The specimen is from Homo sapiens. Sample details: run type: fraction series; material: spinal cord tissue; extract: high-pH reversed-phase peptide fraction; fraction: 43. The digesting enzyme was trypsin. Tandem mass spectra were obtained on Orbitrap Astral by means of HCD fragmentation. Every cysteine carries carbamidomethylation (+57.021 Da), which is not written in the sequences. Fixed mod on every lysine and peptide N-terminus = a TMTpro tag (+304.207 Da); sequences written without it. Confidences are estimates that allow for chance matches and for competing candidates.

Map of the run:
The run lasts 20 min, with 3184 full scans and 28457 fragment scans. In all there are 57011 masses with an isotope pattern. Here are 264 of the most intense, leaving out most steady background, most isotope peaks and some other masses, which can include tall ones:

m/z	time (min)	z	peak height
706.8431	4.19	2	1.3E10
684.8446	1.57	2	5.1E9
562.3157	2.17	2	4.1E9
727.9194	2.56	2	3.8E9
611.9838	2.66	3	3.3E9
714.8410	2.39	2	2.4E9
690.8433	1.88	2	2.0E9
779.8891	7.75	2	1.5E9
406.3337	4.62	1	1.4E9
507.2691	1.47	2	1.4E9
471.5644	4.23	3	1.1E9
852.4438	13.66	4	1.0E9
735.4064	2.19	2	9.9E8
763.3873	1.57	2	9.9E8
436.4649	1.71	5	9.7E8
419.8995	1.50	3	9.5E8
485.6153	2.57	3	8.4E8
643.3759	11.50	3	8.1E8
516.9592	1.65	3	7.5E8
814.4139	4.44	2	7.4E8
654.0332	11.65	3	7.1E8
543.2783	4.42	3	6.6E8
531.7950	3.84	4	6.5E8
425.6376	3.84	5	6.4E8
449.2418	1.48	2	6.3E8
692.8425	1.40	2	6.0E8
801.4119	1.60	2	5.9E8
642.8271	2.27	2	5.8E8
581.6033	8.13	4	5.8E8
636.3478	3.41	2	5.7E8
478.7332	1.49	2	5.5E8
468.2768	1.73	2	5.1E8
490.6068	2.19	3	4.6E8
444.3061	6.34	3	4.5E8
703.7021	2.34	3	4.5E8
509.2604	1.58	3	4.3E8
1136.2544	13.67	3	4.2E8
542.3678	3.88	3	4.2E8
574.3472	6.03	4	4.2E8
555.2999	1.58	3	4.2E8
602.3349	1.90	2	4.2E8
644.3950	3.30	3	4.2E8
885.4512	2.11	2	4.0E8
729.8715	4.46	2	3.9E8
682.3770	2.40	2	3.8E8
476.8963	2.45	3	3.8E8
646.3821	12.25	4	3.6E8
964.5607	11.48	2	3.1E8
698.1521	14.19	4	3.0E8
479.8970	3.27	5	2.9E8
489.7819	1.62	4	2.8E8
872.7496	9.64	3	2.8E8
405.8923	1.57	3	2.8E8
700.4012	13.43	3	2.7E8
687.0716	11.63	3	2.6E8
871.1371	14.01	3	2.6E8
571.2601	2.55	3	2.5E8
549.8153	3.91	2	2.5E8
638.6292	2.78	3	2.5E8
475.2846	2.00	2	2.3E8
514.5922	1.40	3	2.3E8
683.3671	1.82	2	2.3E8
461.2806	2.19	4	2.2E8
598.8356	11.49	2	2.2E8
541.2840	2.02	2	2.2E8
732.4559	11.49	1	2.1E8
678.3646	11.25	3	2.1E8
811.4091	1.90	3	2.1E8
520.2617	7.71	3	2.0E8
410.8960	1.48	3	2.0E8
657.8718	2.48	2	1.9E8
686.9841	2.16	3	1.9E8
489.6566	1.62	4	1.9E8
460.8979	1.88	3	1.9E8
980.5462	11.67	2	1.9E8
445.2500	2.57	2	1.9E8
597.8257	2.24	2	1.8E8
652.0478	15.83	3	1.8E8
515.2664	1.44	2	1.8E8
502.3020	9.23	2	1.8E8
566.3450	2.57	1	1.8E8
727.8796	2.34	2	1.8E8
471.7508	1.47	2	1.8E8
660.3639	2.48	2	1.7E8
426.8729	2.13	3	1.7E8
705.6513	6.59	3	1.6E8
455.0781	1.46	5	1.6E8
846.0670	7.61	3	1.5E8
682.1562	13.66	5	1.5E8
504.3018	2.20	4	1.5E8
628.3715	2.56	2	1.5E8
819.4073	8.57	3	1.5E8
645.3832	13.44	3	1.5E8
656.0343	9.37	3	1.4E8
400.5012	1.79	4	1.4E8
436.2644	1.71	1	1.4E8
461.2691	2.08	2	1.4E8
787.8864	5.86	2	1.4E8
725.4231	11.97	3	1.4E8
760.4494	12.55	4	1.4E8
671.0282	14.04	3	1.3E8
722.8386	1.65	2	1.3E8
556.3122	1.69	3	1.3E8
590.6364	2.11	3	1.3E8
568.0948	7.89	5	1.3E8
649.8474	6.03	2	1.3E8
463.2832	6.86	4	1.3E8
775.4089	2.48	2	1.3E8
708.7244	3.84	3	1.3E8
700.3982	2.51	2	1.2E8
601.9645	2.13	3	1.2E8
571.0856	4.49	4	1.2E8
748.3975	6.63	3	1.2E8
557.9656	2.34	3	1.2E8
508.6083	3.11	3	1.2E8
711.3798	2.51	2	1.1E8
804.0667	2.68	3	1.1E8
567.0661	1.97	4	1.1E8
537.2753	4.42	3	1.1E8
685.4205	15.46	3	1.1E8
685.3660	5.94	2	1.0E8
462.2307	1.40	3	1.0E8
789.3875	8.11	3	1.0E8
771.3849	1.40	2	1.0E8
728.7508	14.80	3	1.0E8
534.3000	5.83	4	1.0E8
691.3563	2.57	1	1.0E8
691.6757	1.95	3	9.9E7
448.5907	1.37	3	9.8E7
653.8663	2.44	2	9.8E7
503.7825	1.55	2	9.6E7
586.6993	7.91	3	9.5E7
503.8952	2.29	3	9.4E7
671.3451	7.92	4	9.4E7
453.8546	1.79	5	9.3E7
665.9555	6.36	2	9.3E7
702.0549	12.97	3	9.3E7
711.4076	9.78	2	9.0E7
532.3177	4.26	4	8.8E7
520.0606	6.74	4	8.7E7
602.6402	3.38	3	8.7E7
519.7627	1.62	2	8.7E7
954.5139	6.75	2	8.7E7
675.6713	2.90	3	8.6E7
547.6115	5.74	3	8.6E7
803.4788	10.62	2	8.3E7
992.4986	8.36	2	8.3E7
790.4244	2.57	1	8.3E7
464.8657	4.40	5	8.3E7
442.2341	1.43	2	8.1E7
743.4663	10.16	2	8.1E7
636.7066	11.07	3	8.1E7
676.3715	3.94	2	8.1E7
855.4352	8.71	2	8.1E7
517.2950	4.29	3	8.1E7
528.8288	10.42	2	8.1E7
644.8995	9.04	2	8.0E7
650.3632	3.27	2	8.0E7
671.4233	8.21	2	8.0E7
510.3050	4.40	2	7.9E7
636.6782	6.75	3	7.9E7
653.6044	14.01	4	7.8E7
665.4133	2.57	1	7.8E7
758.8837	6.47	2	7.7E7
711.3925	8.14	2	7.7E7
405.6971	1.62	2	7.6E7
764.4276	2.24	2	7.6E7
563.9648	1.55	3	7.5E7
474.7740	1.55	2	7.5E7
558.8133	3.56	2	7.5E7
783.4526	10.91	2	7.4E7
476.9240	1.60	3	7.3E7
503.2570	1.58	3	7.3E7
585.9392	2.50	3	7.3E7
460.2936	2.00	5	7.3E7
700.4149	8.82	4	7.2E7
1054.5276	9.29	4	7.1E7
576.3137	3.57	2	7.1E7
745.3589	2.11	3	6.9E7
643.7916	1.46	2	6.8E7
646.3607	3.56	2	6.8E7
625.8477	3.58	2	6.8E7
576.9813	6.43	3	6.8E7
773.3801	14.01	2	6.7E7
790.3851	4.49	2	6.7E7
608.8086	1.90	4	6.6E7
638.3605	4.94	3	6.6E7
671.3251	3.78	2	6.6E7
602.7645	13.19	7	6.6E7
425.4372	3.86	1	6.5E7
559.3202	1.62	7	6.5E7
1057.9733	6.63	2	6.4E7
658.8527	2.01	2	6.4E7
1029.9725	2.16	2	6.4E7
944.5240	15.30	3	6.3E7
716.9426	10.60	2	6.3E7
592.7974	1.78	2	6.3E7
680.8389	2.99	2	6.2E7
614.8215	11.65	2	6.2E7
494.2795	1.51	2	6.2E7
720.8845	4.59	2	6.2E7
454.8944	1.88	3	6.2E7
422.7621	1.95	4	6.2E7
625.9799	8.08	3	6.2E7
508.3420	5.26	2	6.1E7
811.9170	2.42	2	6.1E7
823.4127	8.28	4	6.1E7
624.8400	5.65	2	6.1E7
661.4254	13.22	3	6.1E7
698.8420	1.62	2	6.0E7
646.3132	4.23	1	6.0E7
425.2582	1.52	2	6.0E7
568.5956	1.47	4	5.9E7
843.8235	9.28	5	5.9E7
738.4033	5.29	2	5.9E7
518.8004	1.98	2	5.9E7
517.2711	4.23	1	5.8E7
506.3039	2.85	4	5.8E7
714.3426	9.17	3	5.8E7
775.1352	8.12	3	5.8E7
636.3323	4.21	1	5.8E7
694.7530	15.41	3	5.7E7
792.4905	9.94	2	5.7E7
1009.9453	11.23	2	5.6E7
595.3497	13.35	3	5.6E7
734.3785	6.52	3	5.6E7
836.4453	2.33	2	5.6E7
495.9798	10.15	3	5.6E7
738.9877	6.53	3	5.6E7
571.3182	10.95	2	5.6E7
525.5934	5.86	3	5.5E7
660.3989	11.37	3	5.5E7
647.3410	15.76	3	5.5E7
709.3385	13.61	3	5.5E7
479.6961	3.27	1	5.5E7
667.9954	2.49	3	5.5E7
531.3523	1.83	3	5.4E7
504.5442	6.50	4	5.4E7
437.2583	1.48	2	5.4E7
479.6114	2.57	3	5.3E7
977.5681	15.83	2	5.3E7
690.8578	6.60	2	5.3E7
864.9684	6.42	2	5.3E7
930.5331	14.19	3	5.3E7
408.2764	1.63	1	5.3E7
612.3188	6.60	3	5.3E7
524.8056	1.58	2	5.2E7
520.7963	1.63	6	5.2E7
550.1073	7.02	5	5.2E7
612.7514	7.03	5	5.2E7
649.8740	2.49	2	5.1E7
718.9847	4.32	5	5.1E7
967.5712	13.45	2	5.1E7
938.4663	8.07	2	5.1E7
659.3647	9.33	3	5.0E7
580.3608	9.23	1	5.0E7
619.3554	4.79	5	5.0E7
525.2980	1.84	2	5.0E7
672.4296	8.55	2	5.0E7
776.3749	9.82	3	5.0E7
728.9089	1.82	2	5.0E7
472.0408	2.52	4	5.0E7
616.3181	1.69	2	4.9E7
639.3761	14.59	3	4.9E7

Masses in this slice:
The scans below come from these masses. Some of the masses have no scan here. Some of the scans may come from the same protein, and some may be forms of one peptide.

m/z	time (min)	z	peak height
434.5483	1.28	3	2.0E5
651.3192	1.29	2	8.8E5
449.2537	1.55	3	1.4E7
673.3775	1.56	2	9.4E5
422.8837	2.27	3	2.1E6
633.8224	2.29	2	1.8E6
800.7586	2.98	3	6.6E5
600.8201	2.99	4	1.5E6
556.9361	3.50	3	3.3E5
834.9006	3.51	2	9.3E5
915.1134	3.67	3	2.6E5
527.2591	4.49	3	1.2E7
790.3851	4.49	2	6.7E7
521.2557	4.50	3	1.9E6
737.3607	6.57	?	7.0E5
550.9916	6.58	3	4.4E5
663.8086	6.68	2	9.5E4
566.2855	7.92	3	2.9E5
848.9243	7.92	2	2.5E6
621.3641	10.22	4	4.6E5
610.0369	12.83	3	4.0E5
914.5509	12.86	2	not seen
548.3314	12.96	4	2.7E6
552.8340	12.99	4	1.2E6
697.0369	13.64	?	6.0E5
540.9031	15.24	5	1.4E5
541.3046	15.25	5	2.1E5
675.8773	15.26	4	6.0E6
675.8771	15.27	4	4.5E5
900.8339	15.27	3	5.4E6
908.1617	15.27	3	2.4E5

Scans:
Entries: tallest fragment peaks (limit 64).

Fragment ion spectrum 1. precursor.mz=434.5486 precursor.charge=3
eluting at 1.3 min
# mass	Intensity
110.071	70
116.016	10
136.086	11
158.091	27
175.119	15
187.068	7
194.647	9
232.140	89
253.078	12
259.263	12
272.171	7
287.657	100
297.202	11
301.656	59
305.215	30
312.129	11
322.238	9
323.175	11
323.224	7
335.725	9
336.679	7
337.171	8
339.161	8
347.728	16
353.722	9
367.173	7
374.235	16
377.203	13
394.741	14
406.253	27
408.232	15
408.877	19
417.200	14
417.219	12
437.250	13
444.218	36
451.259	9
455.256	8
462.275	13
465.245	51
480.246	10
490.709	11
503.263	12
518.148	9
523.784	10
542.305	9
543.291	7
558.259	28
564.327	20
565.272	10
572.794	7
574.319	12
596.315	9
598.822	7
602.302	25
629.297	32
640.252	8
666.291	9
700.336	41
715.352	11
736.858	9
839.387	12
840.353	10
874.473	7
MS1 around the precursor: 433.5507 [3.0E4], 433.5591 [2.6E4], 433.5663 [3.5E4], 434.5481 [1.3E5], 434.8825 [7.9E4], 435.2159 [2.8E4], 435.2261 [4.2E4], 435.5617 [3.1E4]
Putative peptide: CHAANPN[+0.9840]GR (confidence 99%)
Protein: Fibrinogen beta chain (FGB, P02675)
Fragment ions:
- 175.119: y1
- 232.140: y2
- 444.218: y4
- 558.259: y5
- 629.297: y6
- 700.336: y7
- 465.245: b1
- 602.302: b2
- 301.656: b2²⁺
- 337.171: b3²⁺
- 158.091: y1-NH3
- 437.250: a1
- 110.071: immonium H
- 305.215: tag ion

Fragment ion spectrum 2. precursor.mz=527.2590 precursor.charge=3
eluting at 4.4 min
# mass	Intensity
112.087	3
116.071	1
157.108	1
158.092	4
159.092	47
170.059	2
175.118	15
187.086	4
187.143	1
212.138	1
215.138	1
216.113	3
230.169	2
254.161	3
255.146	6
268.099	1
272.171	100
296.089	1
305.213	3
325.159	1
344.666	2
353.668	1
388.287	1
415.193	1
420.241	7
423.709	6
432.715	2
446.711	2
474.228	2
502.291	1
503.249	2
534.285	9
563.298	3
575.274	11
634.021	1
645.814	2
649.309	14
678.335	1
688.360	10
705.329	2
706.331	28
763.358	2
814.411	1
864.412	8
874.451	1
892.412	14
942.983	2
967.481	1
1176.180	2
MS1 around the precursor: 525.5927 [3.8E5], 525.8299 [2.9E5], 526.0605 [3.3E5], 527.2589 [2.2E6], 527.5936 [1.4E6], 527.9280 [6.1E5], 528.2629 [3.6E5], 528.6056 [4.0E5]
Putative peptide: DNDGWLTSDPR (confidence 99%)
Protein: Fibrinogen beta chain (FGB, P02675)
Fragment ions:
- 175.118: y1
- 272.171: y2
- 474.228: y4
- 575.274: y5
- 688.360: y6
- 874.451: y7
- 420.241: b1
- 534.285: b2
- 649.309: b3
- 706.331: b4
- 892.412: b5
- 157.108: y1-H2O
- 158.092: y1-NH3
- 254.161: y2-H2O
- 255.146: y2-NH3
- 678.335: a4
- 864.412: a5
- 187.143: internal-LT-CO
- 215.138: internal-LT
- 112.087: immonium R-NH3
- 159.092: immonium W
- 305.213: tag ion

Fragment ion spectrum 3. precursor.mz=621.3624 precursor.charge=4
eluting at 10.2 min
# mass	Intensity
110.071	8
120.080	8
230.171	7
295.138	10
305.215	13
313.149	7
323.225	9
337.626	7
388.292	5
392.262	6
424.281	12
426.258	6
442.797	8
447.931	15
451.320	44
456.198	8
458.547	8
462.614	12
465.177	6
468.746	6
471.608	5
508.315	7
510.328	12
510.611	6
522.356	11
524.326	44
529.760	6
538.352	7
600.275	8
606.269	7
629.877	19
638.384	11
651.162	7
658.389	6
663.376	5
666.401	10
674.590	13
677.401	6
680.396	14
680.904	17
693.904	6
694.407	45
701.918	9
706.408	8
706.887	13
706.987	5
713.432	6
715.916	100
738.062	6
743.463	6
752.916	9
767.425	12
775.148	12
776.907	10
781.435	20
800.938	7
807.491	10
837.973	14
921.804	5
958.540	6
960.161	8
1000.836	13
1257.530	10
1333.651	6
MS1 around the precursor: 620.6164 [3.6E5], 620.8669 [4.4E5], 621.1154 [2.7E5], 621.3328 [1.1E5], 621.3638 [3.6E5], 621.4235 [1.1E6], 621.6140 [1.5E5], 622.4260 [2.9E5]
Putative peptide: not identified

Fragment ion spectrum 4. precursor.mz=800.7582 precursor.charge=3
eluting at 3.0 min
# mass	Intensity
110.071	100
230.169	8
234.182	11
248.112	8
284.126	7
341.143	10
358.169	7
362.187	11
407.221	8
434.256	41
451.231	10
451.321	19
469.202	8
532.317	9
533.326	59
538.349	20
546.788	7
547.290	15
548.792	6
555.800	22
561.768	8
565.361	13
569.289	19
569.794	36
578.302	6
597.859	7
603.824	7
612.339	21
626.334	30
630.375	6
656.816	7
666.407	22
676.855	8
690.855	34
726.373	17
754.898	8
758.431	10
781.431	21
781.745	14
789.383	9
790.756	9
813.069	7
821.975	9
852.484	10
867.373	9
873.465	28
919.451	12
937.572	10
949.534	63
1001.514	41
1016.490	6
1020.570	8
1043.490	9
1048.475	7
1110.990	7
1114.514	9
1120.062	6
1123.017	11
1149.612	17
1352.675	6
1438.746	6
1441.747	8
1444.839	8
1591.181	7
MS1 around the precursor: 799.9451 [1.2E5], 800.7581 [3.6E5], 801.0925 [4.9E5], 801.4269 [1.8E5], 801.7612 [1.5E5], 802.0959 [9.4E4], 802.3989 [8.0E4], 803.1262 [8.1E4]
Putative peptide: EVPQDQHLEAPADQSK (confidence 99%)
Protein: Small ribosomal subunit protein mS23 (MRPS23, Q9Y3D9)
Fragment ions:
- 451.321: y1
- 538.349: y2
- 666.407: y3
- 781.431: y4
- 852.484: y5
- 949.534: y6
- 1020.570: y7
- 1149.612: y8
- 434.256: b1
- 533.326: b2
- 630.375: b3
- 758.431: b4
- 873.465: b5
- 1001.514: b6
- 569.794: b7²⁺
- 626.334: b8²⁺
- 690.855: b9²⁺
- 726.373: b10²⁺
- 284.126: internal-PAD
- 341.143: internal-PQD
- 451.231: internal-HLEA
- 469.202: internal-PQDQ
- 110.071: immonium H

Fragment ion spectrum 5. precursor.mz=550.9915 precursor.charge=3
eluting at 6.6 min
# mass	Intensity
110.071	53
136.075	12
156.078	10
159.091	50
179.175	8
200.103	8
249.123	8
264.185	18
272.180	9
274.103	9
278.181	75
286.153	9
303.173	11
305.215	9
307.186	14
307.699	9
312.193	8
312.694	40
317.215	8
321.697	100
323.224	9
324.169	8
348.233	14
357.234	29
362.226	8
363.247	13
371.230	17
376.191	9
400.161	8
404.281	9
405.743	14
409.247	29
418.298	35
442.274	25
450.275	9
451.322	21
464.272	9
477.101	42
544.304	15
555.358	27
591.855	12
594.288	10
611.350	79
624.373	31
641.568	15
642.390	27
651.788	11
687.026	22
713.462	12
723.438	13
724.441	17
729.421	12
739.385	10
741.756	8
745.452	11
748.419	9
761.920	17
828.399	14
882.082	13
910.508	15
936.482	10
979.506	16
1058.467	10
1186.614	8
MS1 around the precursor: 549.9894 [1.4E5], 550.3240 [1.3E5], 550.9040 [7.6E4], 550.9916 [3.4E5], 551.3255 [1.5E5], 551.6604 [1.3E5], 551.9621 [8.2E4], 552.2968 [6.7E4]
Putative peptide: LHSVWLCK (confidence 99%)
Protein: Rabphilin-3A (RPH3A, Q9Y2J0)
Fragment ions:
- 451.322: y1
- 611.350: y2
- 724.441: y3
- 910.508: y4
- 418.298: b1
- 555.358: b2
- 278.181: b2²⁺
- 642.390: b3
- 321.697: b3²⁺
- 371.230: b4²⁺
- 464.272: b5²⁺
- 624.373: b3-H2O
- 312.694: b3-H2O²⁺
- 723.438: b4-H2O
- 362.226: b4-H2O²⁺
- 286.153: internal-VW
- 324.169: internal-HSV
- 110.071: immonium H
- 159.091: immonium W
- 305.215: tag ion

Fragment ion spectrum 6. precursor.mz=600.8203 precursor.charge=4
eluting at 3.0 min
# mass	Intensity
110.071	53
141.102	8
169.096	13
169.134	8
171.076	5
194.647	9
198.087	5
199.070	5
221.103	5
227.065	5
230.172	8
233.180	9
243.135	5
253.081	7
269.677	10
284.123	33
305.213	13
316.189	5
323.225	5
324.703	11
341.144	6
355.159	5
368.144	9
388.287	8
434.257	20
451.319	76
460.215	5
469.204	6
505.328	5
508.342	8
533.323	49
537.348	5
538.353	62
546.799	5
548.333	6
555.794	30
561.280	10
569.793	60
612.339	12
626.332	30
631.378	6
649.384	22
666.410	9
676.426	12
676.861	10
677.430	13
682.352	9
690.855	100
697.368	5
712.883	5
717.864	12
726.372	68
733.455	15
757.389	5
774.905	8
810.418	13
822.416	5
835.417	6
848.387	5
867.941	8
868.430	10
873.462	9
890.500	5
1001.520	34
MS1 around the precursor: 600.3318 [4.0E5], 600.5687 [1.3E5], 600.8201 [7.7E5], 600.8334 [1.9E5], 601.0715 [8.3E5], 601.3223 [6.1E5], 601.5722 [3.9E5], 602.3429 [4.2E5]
Same neutral mass as scan 4, in a different charge state and at about the same time. Shared peaks include scan 4's b6, b7²⁺, b8²⁺, b9²⁺, b10²⁺, y1, y2 and y3.
Putative peptide: EVPQDQHLEAPADQSK (confidence 99%)
Protein: Small ribosomal subunit protein mS23 (MRPS23, Q9Y3D9)
Fragment ions:
- 451.319: y1
- 538.353: y2
- 269.677: y2²⁺
- 666.410: y3
- 434.257: b1
- 533.323: b2
- 873.462: b5
- 1001.520: b6
- 569.793: b7²⁺
- 626.332: b8²⁺
- 690.855: b9²⁺
- 726.372: b10²⁺
- 774.905: b11²⁺
- 810.418: b12²⁺
- 867.941: b13²⁺
- 649.384: y3-NH3
- 324.703: y3-H2O²⁺
- 561.280: b7-NH3²⁺
- 682.352: b9-NH3²⁺
- 717.864: b10-NH3²⁺
- 505.328: a2
- 141.102: internal-AP-CO
- 169.096: internal-AP
- 243.135: internal-LE
- 284.123: internal-PAD
- 341.144: internal-PQD
- 355.159: internal-APAD
- 469.204: internal-PQDQ
- 110.071: immonium H
- 305.213: tag ion

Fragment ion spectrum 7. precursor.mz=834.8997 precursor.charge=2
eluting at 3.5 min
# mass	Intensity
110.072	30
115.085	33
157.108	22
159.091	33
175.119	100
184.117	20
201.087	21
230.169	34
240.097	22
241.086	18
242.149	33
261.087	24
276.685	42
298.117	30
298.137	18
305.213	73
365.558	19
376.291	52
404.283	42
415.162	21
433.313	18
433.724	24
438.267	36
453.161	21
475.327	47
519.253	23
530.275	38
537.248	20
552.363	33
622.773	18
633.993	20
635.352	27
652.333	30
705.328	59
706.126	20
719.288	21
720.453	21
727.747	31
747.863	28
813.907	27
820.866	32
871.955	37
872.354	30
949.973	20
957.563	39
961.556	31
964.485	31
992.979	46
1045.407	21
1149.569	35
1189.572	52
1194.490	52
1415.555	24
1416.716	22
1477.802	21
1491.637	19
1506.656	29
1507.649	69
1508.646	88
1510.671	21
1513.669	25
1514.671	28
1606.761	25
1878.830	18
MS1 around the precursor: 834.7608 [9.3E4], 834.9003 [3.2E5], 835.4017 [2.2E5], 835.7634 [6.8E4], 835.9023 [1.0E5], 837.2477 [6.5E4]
Putative peptide: VACAEEWQESR (confidence 99%)
Protein: TIP41-like protein (TIPRL, O75663)
Fragment ions:
- 175.119: y1
- 519.253: y4
- 705.328: y5
- 1194.490: y9
- 404.283: b1
- 475.327: b2
- 635.352: b3
- 964.485: b6
- 157.108: y1-H2O
- 376.291: a1
- 159.091: immonium W
- 305.213: tag ion

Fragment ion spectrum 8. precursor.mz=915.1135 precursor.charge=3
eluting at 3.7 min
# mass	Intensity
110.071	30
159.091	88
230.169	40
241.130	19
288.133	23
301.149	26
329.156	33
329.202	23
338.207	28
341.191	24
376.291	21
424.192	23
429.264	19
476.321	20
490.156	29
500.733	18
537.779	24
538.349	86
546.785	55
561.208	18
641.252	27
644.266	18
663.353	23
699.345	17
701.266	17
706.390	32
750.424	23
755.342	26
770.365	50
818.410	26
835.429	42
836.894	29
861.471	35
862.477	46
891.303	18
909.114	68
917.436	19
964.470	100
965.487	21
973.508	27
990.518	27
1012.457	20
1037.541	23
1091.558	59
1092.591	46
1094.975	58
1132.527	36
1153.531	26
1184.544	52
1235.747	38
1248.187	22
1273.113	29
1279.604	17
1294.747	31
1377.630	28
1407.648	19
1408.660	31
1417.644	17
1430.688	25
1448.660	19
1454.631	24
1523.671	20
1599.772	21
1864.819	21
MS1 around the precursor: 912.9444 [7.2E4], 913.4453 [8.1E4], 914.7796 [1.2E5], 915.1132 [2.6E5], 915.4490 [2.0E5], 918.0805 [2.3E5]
Putative peptide: VACAEEWQ[+0.9840]ESRTEGEHSK isolated at M+1 (confidence 85%); VACAEEWQESRTEGEHSK isolated at M+2 (confidence 5%)
The extra dalton could be deamidation or an isotope peak.
Protein: TIP41-like protein (TIPRL, O75663)
Fragment ions for the first candidate:
- 538.349: y2
- 338.207: y3²⁺
- 861.471: y5
- 990.518: y6
- 1091.558: y7
- 706.390: b4
- 835.429: b5
- 964.470: b6
- 1279.604: b8
- 1408.660: b9
- 329.202: y3-H2O²⁺
- 973.508: y6-NH3
- 537.779: y7-NH3²⁺
- 1132.527: b7-H2O
- 1864.819: b13-NH3
- 376.291: a1
- 909.114: parent-NH3³⁺
- 490.156: internal-CAEE
- 110.071: immonium H
- 159.091: immonium W
- 862.477: y5 iso1

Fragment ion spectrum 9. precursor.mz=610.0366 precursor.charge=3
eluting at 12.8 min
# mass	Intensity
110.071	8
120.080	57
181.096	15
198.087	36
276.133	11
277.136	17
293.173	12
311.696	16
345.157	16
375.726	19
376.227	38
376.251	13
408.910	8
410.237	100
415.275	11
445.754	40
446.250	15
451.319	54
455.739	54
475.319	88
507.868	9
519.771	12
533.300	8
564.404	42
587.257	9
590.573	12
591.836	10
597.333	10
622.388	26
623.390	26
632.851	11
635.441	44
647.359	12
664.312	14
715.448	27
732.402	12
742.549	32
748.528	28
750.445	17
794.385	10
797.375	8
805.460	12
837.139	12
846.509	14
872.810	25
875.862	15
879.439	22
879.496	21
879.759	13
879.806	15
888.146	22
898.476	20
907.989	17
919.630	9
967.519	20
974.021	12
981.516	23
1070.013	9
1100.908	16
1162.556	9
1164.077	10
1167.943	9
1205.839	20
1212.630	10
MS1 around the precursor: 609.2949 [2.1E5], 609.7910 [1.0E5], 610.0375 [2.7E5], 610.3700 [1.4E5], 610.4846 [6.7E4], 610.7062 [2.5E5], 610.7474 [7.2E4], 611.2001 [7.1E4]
Putative peptide: AVFQCAVLALK (confidence 99%)
Protein: Importin-13 (IPO13, O94829)
Fragment ions:
- 451.319: y1
- 564.404: y2
- 635.441: y3
- 748.528: y4
- 376.251: b1
- 475.319: b2
- 622.388: b3
- 750.445: b4
- 981.516: b6
- 120.080: immonium F

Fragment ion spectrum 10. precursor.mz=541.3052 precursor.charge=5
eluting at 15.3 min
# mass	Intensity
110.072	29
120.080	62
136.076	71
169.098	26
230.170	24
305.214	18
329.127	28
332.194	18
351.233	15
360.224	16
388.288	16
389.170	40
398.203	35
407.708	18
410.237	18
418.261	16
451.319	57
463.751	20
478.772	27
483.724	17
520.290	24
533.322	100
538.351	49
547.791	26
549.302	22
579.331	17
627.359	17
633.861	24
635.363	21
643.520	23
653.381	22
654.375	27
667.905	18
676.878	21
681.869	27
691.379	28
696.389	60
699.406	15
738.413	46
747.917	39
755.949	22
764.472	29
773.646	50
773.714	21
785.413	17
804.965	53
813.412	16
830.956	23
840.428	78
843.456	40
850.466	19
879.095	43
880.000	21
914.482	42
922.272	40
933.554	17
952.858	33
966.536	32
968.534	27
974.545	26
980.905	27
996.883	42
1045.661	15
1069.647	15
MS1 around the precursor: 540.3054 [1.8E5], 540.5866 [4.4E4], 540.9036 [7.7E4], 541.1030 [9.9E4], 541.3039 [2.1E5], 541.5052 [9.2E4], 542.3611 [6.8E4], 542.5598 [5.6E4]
Putative peptide: LDYFLLSHSLLPALCDSK isolated at M+2 (confidence 99%)
Protein: DNA repair nuclease/redox regulator APEX1 (APEX1, P27695)
Fragment ions:
- 451.319: y1
- 538.351: y2
- 653.381: y3
- 813.412: y4
- 463.751: y5²⁺
- 547.791: y7²⁺
- 533.322: b2
- 696.389: b3
- 843.456: b4
- 635.363: y3-H2O
- 398.203: y4-H2O²⁺
- 681.869: b9-H2O²⁺
- 738.413: b10-H2O²⁺
- 110.072: immonium H
- 120.080: immonium F
- 136.076: immonium Y
- 305.214: tag ion

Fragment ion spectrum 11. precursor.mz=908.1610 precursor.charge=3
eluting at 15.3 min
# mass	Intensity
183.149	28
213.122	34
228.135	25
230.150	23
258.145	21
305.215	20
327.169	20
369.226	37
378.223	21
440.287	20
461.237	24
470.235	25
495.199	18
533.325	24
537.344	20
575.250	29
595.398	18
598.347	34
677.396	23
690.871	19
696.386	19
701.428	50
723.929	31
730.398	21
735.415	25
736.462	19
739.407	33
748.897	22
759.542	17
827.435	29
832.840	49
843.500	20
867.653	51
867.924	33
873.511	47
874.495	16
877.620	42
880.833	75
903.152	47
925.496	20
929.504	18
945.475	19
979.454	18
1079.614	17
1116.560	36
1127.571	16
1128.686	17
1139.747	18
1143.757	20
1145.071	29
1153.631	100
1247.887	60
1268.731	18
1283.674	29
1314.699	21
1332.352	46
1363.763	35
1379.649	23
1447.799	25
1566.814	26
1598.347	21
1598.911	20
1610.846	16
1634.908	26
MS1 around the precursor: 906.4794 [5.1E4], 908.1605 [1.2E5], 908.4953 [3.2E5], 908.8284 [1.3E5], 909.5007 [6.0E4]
Putative peptide: LDYFLLSHSLLPALCDSK plus a sodium ion in place of a proton (+21.982 Da), site not determined (confidence 25%); other (confidence 75%)
Protein: DNA repair nuclease/redox regulator APEX1 (APEX1, P27695), if the peptide is right
Fragment ions:
- 1116.560: y7
- 1566.814: y11
- 827.435: y12²⁺
- 533.325: b2
- 696.386: b3
- 690.871: b9²⁺
- 1127.571: b17-H2O²⁺
- 305.215: tag ion

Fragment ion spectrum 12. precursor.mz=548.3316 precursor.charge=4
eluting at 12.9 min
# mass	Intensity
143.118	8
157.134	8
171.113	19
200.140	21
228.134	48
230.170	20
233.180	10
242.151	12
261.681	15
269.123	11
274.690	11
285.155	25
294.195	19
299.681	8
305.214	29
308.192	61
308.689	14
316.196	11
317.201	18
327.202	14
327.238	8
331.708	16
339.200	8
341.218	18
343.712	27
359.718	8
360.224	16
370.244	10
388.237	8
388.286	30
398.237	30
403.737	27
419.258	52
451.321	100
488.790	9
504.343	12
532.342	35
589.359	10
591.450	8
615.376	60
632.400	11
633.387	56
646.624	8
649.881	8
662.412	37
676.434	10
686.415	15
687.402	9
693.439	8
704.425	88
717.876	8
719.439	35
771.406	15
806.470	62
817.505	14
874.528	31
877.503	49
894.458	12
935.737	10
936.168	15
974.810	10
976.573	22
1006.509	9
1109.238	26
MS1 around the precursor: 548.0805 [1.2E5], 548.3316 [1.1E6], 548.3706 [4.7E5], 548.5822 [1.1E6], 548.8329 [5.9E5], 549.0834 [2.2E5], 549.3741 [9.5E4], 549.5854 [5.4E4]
Putative peptide: NLTALGLNLVASGGT[-18.0106]AK (confidence 80%); other (confidence 20%)
Protein: Bifunctional purine biosynthesis protein ATIC (ATIC, P31939), if the peptide is right
Fragment ions:
- 451.321: y1
- 261.681: y2²⁺
- 662.412: y4
- 331.708: y4²⁺
- 719.439: y5
- 360.224: y5²⁺
- 806.470: y6
- 403.737: y6²⁺
- 877.503: y7
- 976.573: y8
- 488.790: y8²⁺
- 687.402: y12²⁺
- 419.258: b1
- 532.342: b2
- 633.387: b3
- 704.425: b4
- 817.505: b5
- 874.528: b6
- 294.195: y3-H2O²⁺
- 649.881: y11-H2O²⁺
- 615.376: b3-H2O
- 686.415: b4-H2O
- 504.343: a2
- 676.434: a4
- 143.118: internal-LG-CO
- 171.113: internal-LG
- 200.140: internal-LN-CO
- 228.134: internal-LN
- 242.151: internal-ALG
- 269.123: internal-GGT[-18.0106]A
- 285.155: internal-GLN
- 327.202: internal-NLV
- 341.218: internal-LNL
- 398.237: internal-LGLN
- 305.214: tag ion

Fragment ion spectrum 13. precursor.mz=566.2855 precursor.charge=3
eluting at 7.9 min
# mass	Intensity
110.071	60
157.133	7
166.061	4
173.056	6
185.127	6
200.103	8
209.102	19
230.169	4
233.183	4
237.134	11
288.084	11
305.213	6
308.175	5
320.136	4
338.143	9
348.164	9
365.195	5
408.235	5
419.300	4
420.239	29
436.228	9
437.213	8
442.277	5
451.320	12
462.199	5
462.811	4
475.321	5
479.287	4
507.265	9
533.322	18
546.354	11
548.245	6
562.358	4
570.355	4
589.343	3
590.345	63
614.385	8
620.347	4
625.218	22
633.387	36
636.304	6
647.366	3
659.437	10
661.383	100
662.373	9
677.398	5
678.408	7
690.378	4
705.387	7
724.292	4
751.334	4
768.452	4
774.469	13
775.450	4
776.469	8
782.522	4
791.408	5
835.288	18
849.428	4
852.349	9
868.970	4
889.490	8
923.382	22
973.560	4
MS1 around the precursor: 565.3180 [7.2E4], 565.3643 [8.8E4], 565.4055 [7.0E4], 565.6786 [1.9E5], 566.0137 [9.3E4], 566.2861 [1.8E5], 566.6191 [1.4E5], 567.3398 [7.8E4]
Putative peptide: DLQIDSCGITDR (confidence 85%); other (confidence 15%)
Protein: Contactin-associated protein-like 3B (CNTNAP3B, Q96NU0) (or a close relative)
Fragment ions:
- 923.382: y8
- 462.199: y8²⁺
- 420.239: b1
- 533.322: b2
- 661.383: b3
- 774.469: b4
- 889.490: b5
- 633.387: a3
- 305.213: tag ion

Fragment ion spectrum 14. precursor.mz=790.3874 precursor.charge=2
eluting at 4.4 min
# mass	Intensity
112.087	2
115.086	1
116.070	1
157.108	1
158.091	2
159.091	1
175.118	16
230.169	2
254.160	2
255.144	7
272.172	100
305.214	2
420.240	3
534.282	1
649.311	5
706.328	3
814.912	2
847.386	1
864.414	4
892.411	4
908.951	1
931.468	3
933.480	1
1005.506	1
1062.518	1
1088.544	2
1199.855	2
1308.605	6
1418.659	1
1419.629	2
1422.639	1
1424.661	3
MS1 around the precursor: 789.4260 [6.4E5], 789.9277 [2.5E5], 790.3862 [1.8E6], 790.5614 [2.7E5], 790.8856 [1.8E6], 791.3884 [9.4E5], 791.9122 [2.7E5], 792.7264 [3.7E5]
The same neutral mass as scan 2, at another charge and at about the same time. The peaks in common include that scan's b1, b2, b3, b4, b5, y1 and y2.
Putative peptide: DNDGWLTSDPR (confidence 99%)
Protein: Fibrinogen beta chain (FGB, P02675)
Fragment ions:
- 175.118: y1
- 272.172: y2
- 931.468: y8
- 420.240: b1
- 534.282: b2
- 649.311: b3
- 706.328: b4
- 892.411: b5
- 1005.506: b6
- 1308.605: b9
- 157.108: y1-H2O
- 158.091: y1-NH3
- 254.160: y2-H2O
- 255.144: y2-NH3
- 1088.544: b7-H2O
- 864.414: a5
- 112.087: immonium R-NH3
- 159.091: immonium W
- 305.214: tag ion

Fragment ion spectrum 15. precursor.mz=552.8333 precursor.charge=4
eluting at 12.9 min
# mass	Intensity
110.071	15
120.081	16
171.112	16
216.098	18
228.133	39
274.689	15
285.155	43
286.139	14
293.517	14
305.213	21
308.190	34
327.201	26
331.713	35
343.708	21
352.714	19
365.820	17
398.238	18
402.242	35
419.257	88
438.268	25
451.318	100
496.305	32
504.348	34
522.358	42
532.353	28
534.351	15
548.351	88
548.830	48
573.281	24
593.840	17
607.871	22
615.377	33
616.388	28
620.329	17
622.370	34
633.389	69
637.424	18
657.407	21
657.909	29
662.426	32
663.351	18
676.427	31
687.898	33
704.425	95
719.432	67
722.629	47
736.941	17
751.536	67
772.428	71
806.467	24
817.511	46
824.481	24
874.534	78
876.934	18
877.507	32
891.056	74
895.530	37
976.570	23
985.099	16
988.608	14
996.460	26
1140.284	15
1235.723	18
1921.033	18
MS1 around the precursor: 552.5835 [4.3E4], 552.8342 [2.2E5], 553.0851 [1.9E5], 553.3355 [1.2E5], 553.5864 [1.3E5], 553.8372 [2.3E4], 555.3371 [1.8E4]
Putative peptide: NLTALGLNLVASGGTAK (confidence 99%)
Protein: Bifunctional purine biosynthesis protein ATIC (ATIC, P31939)
Fragment ions:
- 451.318: y1
- 522.358: y2
- 824.481: y6
- 419.257: b1
- 633.389: b3
- 704.425: b4
- 817.511: b5
- 874.534: b6
- 331.713: y4-H2O²⁺
- 719.432: y5-H2O
- 806.467: y6-H2O
- 877.507: y7-H2O
- 976.570: y8-H2O
- 687.898: y12-NH3²⁺
- 615.377: b3-H2O
- 504.348: a2
- 676.427: a4
- 171.112: internal-LG
- 216.098: internal-ASG
- 228.133: internal-LN
- 285.155: internal-GLN
- 327.201: internal-NLV
- 398.238: internal-LGLN
- 305.213: tag ion

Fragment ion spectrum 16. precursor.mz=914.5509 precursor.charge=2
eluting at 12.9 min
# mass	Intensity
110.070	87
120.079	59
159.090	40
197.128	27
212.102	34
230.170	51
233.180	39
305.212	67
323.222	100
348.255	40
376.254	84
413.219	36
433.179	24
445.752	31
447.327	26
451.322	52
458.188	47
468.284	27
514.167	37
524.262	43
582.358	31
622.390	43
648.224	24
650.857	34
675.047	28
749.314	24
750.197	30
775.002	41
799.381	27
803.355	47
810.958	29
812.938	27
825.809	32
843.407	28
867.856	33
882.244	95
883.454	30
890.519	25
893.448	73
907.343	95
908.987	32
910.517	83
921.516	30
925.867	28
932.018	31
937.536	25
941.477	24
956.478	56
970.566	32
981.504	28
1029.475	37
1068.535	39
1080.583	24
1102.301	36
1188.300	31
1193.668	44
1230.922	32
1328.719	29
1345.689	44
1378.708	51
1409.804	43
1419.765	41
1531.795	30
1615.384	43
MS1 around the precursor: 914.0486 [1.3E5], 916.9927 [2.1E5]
Same neutral mass as scan 9, in a different charge state and at about the same time. Shared peaks include that scan's b1, b3, b6 and y1.
Putative peptide: AVFQCAVLALK (confidence 98%)
Protein: Importin-13 (IPO13, O94829)
Fragment ions:
- 451.322: y1
- 376.254: b1
- 622.390: b3
- 981.504: b6
- 1080.583: b7
- 1193.668: b8
- 893.448: b5-NH3
- 348.255: a1
- 447.327: a2
- 120.079: immonium F
- 305.212: tag ion

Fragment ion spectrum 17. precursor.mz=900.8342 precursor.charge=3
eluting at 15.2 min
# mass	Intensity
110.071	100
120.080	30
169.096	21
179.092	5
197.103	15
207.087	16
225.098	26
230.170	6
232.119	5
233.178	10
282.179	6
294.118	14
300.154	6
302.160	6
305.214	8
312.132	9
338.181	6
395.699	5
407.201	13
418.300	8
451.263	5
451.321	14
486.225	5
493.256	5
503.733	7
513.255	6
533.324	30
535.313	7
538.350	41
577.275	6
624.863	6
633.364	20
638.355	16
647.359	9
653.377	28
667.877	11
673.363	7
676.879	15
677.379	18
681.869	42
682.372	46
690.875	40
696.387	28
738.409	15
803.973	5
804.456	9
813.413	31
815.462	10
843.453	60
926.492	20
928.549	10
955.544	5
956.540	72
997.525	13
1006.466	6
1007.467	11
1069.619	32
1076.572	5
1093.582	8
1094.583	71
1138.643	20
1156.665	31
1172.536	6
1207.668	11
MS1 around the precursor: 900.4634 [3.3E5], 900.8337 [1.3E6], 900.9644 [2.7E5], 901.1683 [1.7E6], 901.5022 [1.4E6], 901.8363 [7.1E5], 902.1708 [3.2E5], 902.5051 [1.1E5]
Putative peptide: LDYFLLSHSLLPALCDSK (confidence 99%)
Protein: DNA repair nuclease/redox regulator APEX1 (APEX1, P27695)
Fragment ions:
- 451.321: y1
- 538.350: y2
- 653.377: y3
- 813.413: y4
- 407.201: y4²⁺
- 926.492: y5
- 997.525: y6
- 1094.583: y7
- 1207.668: y8
- 418.300: b1
- 533.324: b2
- 696.387: b3
- 843.453: b4
- 956.540: b5
- 1069.619: b6
- 1156.665: b7
- 647.359: b8²⁺
- 690.875: b9²⁺
- 803.973: b11²⁺
- 1076.572: y7-H2O
- 1138.643: b7-H2O
- 638.355: b8-H2O²⁺
- 681.869: b9-H2O²⁺
- 738.409: b10-H2O²⁺
- 815.462: a4
- 928.549: a5
- 169.096: internal-PA
- 197.103: internal-SH-CO
- 207.087: internal-SH-H2O
- 225.098: internal-SH
- 282.179: internal-LPA
- 294.118: internal-SHS-H2O
- 312.132: internal-SHS
- 338.181: internal-LSH
- 451.263: internal-LLSH
- 110.071: immonium H
- 120.080: immonium F
- 305.214: tag ion
- 682.372: b9-H2O²⁺ iso1

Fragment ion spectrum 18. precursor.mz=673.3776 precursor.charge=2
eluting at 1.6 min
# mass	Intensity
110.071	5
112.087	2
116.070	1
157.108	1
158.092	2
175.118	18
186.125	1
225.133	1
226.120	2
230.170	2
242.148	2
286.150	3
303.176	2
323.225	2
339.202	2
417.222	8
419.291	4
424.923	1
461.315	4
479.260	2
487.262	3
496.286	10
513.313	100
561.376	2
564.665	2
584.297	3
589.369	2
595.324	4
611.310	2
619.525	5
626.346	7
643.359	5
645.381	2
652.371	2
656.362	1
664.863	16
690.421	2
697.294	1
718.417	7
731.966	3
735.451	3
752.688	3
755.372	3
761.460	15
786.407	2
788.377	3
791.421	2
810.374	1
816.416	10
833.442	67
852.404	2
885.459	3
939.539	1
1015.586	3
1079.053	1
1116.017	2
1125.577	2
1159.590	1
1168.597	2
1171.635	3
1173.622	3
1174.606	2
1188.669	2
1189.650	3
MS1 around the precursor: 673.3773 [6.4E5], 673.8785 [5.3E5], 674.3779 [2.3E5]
Putative peptide: RQEDPLQR (confidence 95%)
Protein: SRC kinase signaling inhibitor 1 (SRCIN1, Q9C0H9)
Fragment ions:
- 175.118: y1
- 303.176: y2
- 513.313: y4
- 461.315: b1
- 589.369: b2
- 718.417: b3
- 833.442: b4
- 417.222: b4²⁺
- 1171.635: b7
- 157.108: y1-H2O
- 158.092: y1-NH3
- 286.150: y2-NH3
- 496.286: y4-NH3
- 611.310: y5-NH3
- 816.416: b4-NH3
- 561.376: a2
- 690.421: a3
- 664.863: parent-NH3²⁺
- 242.148: internal-LQ
- 339.202: internal-PLQ
- 112.087: immonium R-NH3

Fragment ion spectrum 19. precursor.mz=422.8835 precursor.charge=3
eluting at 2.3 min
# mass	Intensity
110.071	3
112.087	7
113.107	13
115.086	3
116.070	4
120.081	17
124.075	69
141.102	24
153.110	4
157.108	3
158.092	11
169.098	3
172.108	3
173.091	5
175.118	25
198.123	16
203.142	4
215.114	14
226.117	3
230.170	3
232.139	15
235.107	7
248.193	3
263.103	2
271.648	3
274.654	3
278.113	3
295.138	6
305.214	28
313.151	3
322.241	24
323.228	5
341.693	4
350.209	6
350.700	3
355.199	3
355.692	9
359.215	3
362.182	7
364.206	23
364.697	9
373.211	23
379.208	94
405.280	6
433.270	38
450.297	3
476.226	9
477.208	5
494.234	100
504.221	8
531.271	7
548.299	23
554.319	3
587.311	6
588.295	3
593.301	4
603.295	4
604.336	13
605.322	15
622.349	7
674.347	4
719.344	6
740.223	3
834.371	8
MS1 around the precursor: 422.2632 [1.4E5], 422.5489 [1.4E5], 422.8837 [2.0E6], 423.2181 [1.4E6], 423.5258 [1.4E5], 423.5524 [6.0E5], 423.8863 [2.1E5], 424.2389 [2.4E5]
Putative peptide: QDGS[-18.0106]VDFGR (confidence 90%)
Protein: Fibrinogen beta chain (FGB, P02675)
Fragment ions:
- 175.118: y1
- 232.139: y2
- 379.208: y3
- 494.234: y4
- 593.301: y5
- 719.344: y7
- 834.371: y8
- 433.270: b1
- 548.299: b2
- 605.322: b3
- 674.347: b4
- 157.108: y1-H2O
- 158.092: y1-NH3
- 215.114: y2-NH3
- 362.182: y3-NH3
- 476.226: y4-H2O
- 477.208: y4-NH3
- 531.271: b2-NH3
- 587.311: b3-H2O
- 588.295: b3-NH3
- 405.280: a1
- 141.102: internal-S[-18.0106]V-CO
- 169.098: internal-S[-18.0106]V
- 226.117: internal-GS[-18.0106]V
- 235.107: internal-DF-CO
- 263.103: internal-DF
- 112.087: immonium R-NH3
- 120.081: immonium F
- 305.214: tag ion

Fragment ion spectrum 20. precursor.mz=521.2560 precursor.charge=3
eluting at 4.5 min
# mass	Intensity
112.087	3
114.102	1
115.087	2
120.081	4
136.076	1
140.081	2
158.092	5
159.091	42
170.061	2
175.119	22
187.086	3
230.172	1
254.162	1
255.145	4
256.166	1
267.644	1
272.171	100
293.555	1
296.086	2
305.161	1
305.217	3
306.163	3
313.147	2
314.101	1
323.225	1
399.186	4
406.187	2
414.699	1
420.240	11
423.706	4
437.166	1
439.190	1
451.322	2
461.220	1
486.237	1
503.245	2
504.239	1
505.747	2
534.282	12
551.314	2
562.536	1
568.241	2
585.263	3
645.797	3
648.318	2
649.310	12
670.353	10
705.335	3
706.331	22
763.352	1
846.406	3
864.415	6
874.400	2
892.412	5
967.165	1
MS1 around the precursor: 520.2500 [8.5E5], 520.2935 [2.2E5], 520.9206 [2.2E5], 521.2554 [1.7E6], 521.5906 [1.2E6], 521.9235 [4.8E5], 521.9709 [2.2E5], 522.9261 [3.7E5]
Putative peptide: DNDGWLTS[-18.0106]DPR (confidence 45%); DNDGWLTSD[-18.0106]PR (confidence 35%); DNDGWLT[-18.0106]SDPR (confidence 10%)
The peaks do not settle the modification site.
Protein: Fibrinogen beta chain (FGB, P02675)
Fragment ions for the first candidate:
- 175.119: y1
- 272.171: y2
- 670.353: y6
- 420.240: b1
- 534.282: b2
- 649.310: b3
- 706.331: b4
- 892.412: b5
- 158.092: y1-NH3
- 254.162: y2-H2O
- 255.145: y2-NH3
- 439.190: y4-NH3
- 874.400: b5-H2O
- 864.415: a5
- 399.186: internal-LTS[-18.0106]D
- 112.087: immonium R-NH3
- 159.091: immonium W

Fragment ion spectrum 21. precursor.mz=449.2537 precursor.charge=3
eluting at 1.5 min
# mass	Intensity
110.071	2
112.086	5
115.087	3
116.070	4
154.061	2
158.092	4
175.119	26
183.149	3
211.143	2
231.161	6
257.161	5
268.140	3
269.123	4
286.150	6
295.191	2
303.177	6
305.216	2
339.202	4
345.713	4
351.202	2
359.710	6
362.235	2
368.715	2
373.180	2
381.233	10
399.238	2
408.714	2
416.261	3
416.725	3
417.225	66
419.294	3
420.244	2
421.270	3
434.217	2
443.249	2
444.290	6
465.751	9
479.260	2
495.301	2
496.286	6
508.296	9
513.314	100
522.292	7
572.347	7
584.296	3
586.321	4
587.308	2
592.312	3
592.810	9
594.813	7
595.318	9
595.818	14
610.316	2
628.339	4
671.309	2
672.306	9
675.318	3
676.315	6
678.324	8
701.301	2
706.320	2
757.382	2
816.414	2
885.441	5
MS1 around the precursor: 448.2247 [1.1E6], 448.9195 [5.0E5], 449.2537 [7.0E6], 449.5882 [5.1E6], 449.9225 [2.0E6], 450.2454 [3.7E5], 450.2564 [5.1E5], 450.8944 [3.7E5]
The same neutral mass as scan 18, at another charge and at about the same time. Shared peaks include that scan's b4²⁺, y1, y2 and y4.
Putative peptide: RQEDPLQR (confidence 99%)
Protein: SRC kinase signaling inhibitor 1 (SRCIN1, Q9C0H9)
Fragment ions:
- 175.119: y1
- 303.177: y2
- 416.261: y3
- 513.314: y4
- 257.161: y4²⁺
- 628.339: y5
- 757.382: y6
- 885.441: y7
- 231.161: b1²⁺
- 295.191: b2²⁺
- 359.710: b3²⁺
- 417.225: b4²⁺
- 465.751: b5²⁺
- 522.292: b6²⁺
- 586.321: b7²⁺
- 158.092: y1-NH3
- 286.150: y2-NH3
- 399.238: y3-NH3
- 495.301: y4-H2O
- 496.286: y4-NH3
- 434.217: y7-H2O²⁺
- 572.347: b2-NH3
- 351.202: b3-NH3²⁺
- 816.414: b4-NH3
- 408.714: b4-NH3²⁺
- 443.249: parent-H2O³⁺
- 183.149: internal-PL-CO
- 211.143: internal-PL
- 339.202: internal-PLQ
- 112.086: immonium R-NH3
- 305.216: tag ion

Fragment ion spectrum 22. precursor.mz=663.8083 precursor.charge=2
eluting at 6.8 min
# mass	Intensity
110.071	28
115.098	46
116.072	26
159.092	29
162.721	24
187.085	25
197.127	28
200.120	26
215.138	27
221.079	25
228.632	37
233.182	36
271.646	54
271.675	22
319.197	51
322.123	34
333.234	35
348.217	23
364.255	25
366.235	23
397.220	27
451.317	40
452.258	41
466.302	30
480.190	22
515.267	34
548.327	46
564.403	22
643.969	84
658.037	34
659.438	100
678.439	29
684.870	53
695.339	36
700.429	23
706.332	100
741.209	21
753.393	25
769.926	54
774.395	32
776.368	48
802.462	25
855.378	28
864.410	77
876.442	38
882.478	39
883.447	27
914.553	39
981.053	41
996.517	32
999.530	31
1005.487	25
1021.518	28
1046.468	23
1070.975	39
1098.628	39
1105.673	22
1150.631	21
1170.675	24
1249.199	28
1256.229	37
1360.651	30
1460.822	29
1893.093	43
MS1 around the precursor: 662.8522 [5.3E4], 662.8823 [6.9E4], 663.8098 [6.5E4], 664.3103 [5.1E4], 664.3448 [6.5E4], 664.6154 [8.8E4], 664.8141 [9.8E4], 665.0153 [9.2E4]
Putative peptide: no peptide assigned

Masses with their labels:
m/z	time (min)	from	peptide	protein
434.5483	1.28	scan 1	CHAANPN[+0.9840]GR	FGB
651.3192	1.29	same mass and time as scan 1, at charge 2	CHAANPN[+0.9840]GR	FGB
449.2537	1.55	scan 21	RQEDPLQR	SRCIN1
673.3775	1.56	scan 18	RQEDPLQR	SRCIN1
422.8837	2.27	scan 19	QDGS[-18.0106]VDFGR	FGB
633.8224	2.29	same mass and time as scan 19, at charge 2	QDGS[-18.0106]VDFGR	FGB
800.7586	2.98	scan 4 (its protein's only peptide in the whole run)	EVPQDQHLEAPADQSK	MRPS23 (rests on one peptide)
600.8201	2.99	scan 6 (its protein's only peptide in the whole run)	EVPQDQHLEAPADQSK	MRPS23 (rests on one peptide)
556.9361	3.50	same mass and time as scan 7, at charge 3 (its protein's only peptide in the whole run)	VACAEEWQESR	TIPRL (rests on one peptide)
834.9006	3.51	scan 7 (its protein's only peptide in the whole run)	VACAEEWQESR	TIPRL (rests on one peptide)
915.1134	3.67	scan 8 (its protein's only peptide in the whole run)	VACAEEWQ[+0.9840]ESRTEGEHSK isolated at M+1	TIPRL (rests on one peptide)
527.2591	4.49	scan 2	DNDGWLTSDPR	FGB
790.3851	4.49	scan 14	DNDGWLTSDPR	FGB
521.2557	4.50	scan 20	DNDGWLTS[-18.0106]DPR (site uncertain)	FGB
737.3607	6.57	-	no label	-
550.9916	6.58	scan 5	LHSVWLCK	RPH3A
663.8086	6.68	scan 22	no label	-
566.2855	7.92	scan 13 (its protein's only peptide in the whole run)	DLQIDSCGITDR	CNTNAP3B (or a close relative) (rests on one peptide)
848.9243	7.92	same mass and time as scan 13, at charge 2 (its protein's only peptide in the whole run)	DLQIDSCGITDR	CNTNAP3B (or a close relative) (rests on one peptide)
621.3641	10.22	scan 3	no label	-
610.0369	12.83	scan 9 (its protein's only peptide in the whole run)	AVFQCAVLALK	IPO13 (rests on one peptide)
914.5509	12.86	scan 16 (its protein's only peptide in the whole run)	AVFQCAVLALK	IPO13 (rests on one peptide)
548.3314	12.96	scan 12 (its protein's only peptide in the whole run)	NLTALGLNLVASGGT[-18.0106]AK (uncertain)	ATIC, if the peptide is right (rests on one peptide)
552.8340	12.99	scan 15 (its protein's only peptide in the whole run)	NLTALGLNLVASGGTAK	ATIC (rests on one peptide)
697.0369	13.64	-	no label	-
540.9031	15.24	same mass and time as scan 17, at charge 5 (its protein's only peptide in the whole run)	LDYFLLSHSLLPALCDSK	APEX1 (rests on one peptide)
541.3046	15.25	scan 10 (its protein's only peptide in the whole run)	LDYFLLSHSLLPALCDSK isolated at M+2	APEX1 (rests on one peptide)
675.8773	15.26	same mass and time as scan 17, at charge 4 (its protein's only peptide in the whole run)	LDYFLLSHSLLPALCDSK	APEX1 (rests on one peptide)
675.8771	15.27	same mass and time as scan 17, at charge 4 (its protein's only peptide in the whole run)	LDYFLLSHSLLPALCDSK	APEX1 (rests on one peptide)
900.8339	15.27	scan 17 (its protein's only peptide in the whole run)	LDYFLLSHSLLPALCDSK	APEX1 (rests on one peptide)
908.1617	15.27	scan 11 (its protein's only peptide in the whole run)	LDYFLLSHSLLPALCDSK plus a sodium ion in place of a proton (+21.982 Da), site not determined (only a guess)	APEX1, if the peptide is right (rests on one peptide)

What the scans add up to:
- Scans 1, 2, 14, 19 and 20: 3 peptides of Fibrinogen beta chain (FGB, P02675). These scans cover residues 286-294, 411-421 and 437-445 of its 491 residues.
- Scans 7 and 8: 2 peptides of TIP41-like protein (TIPRL, O75663). These scans cover residues 85-102 of its 272 residues.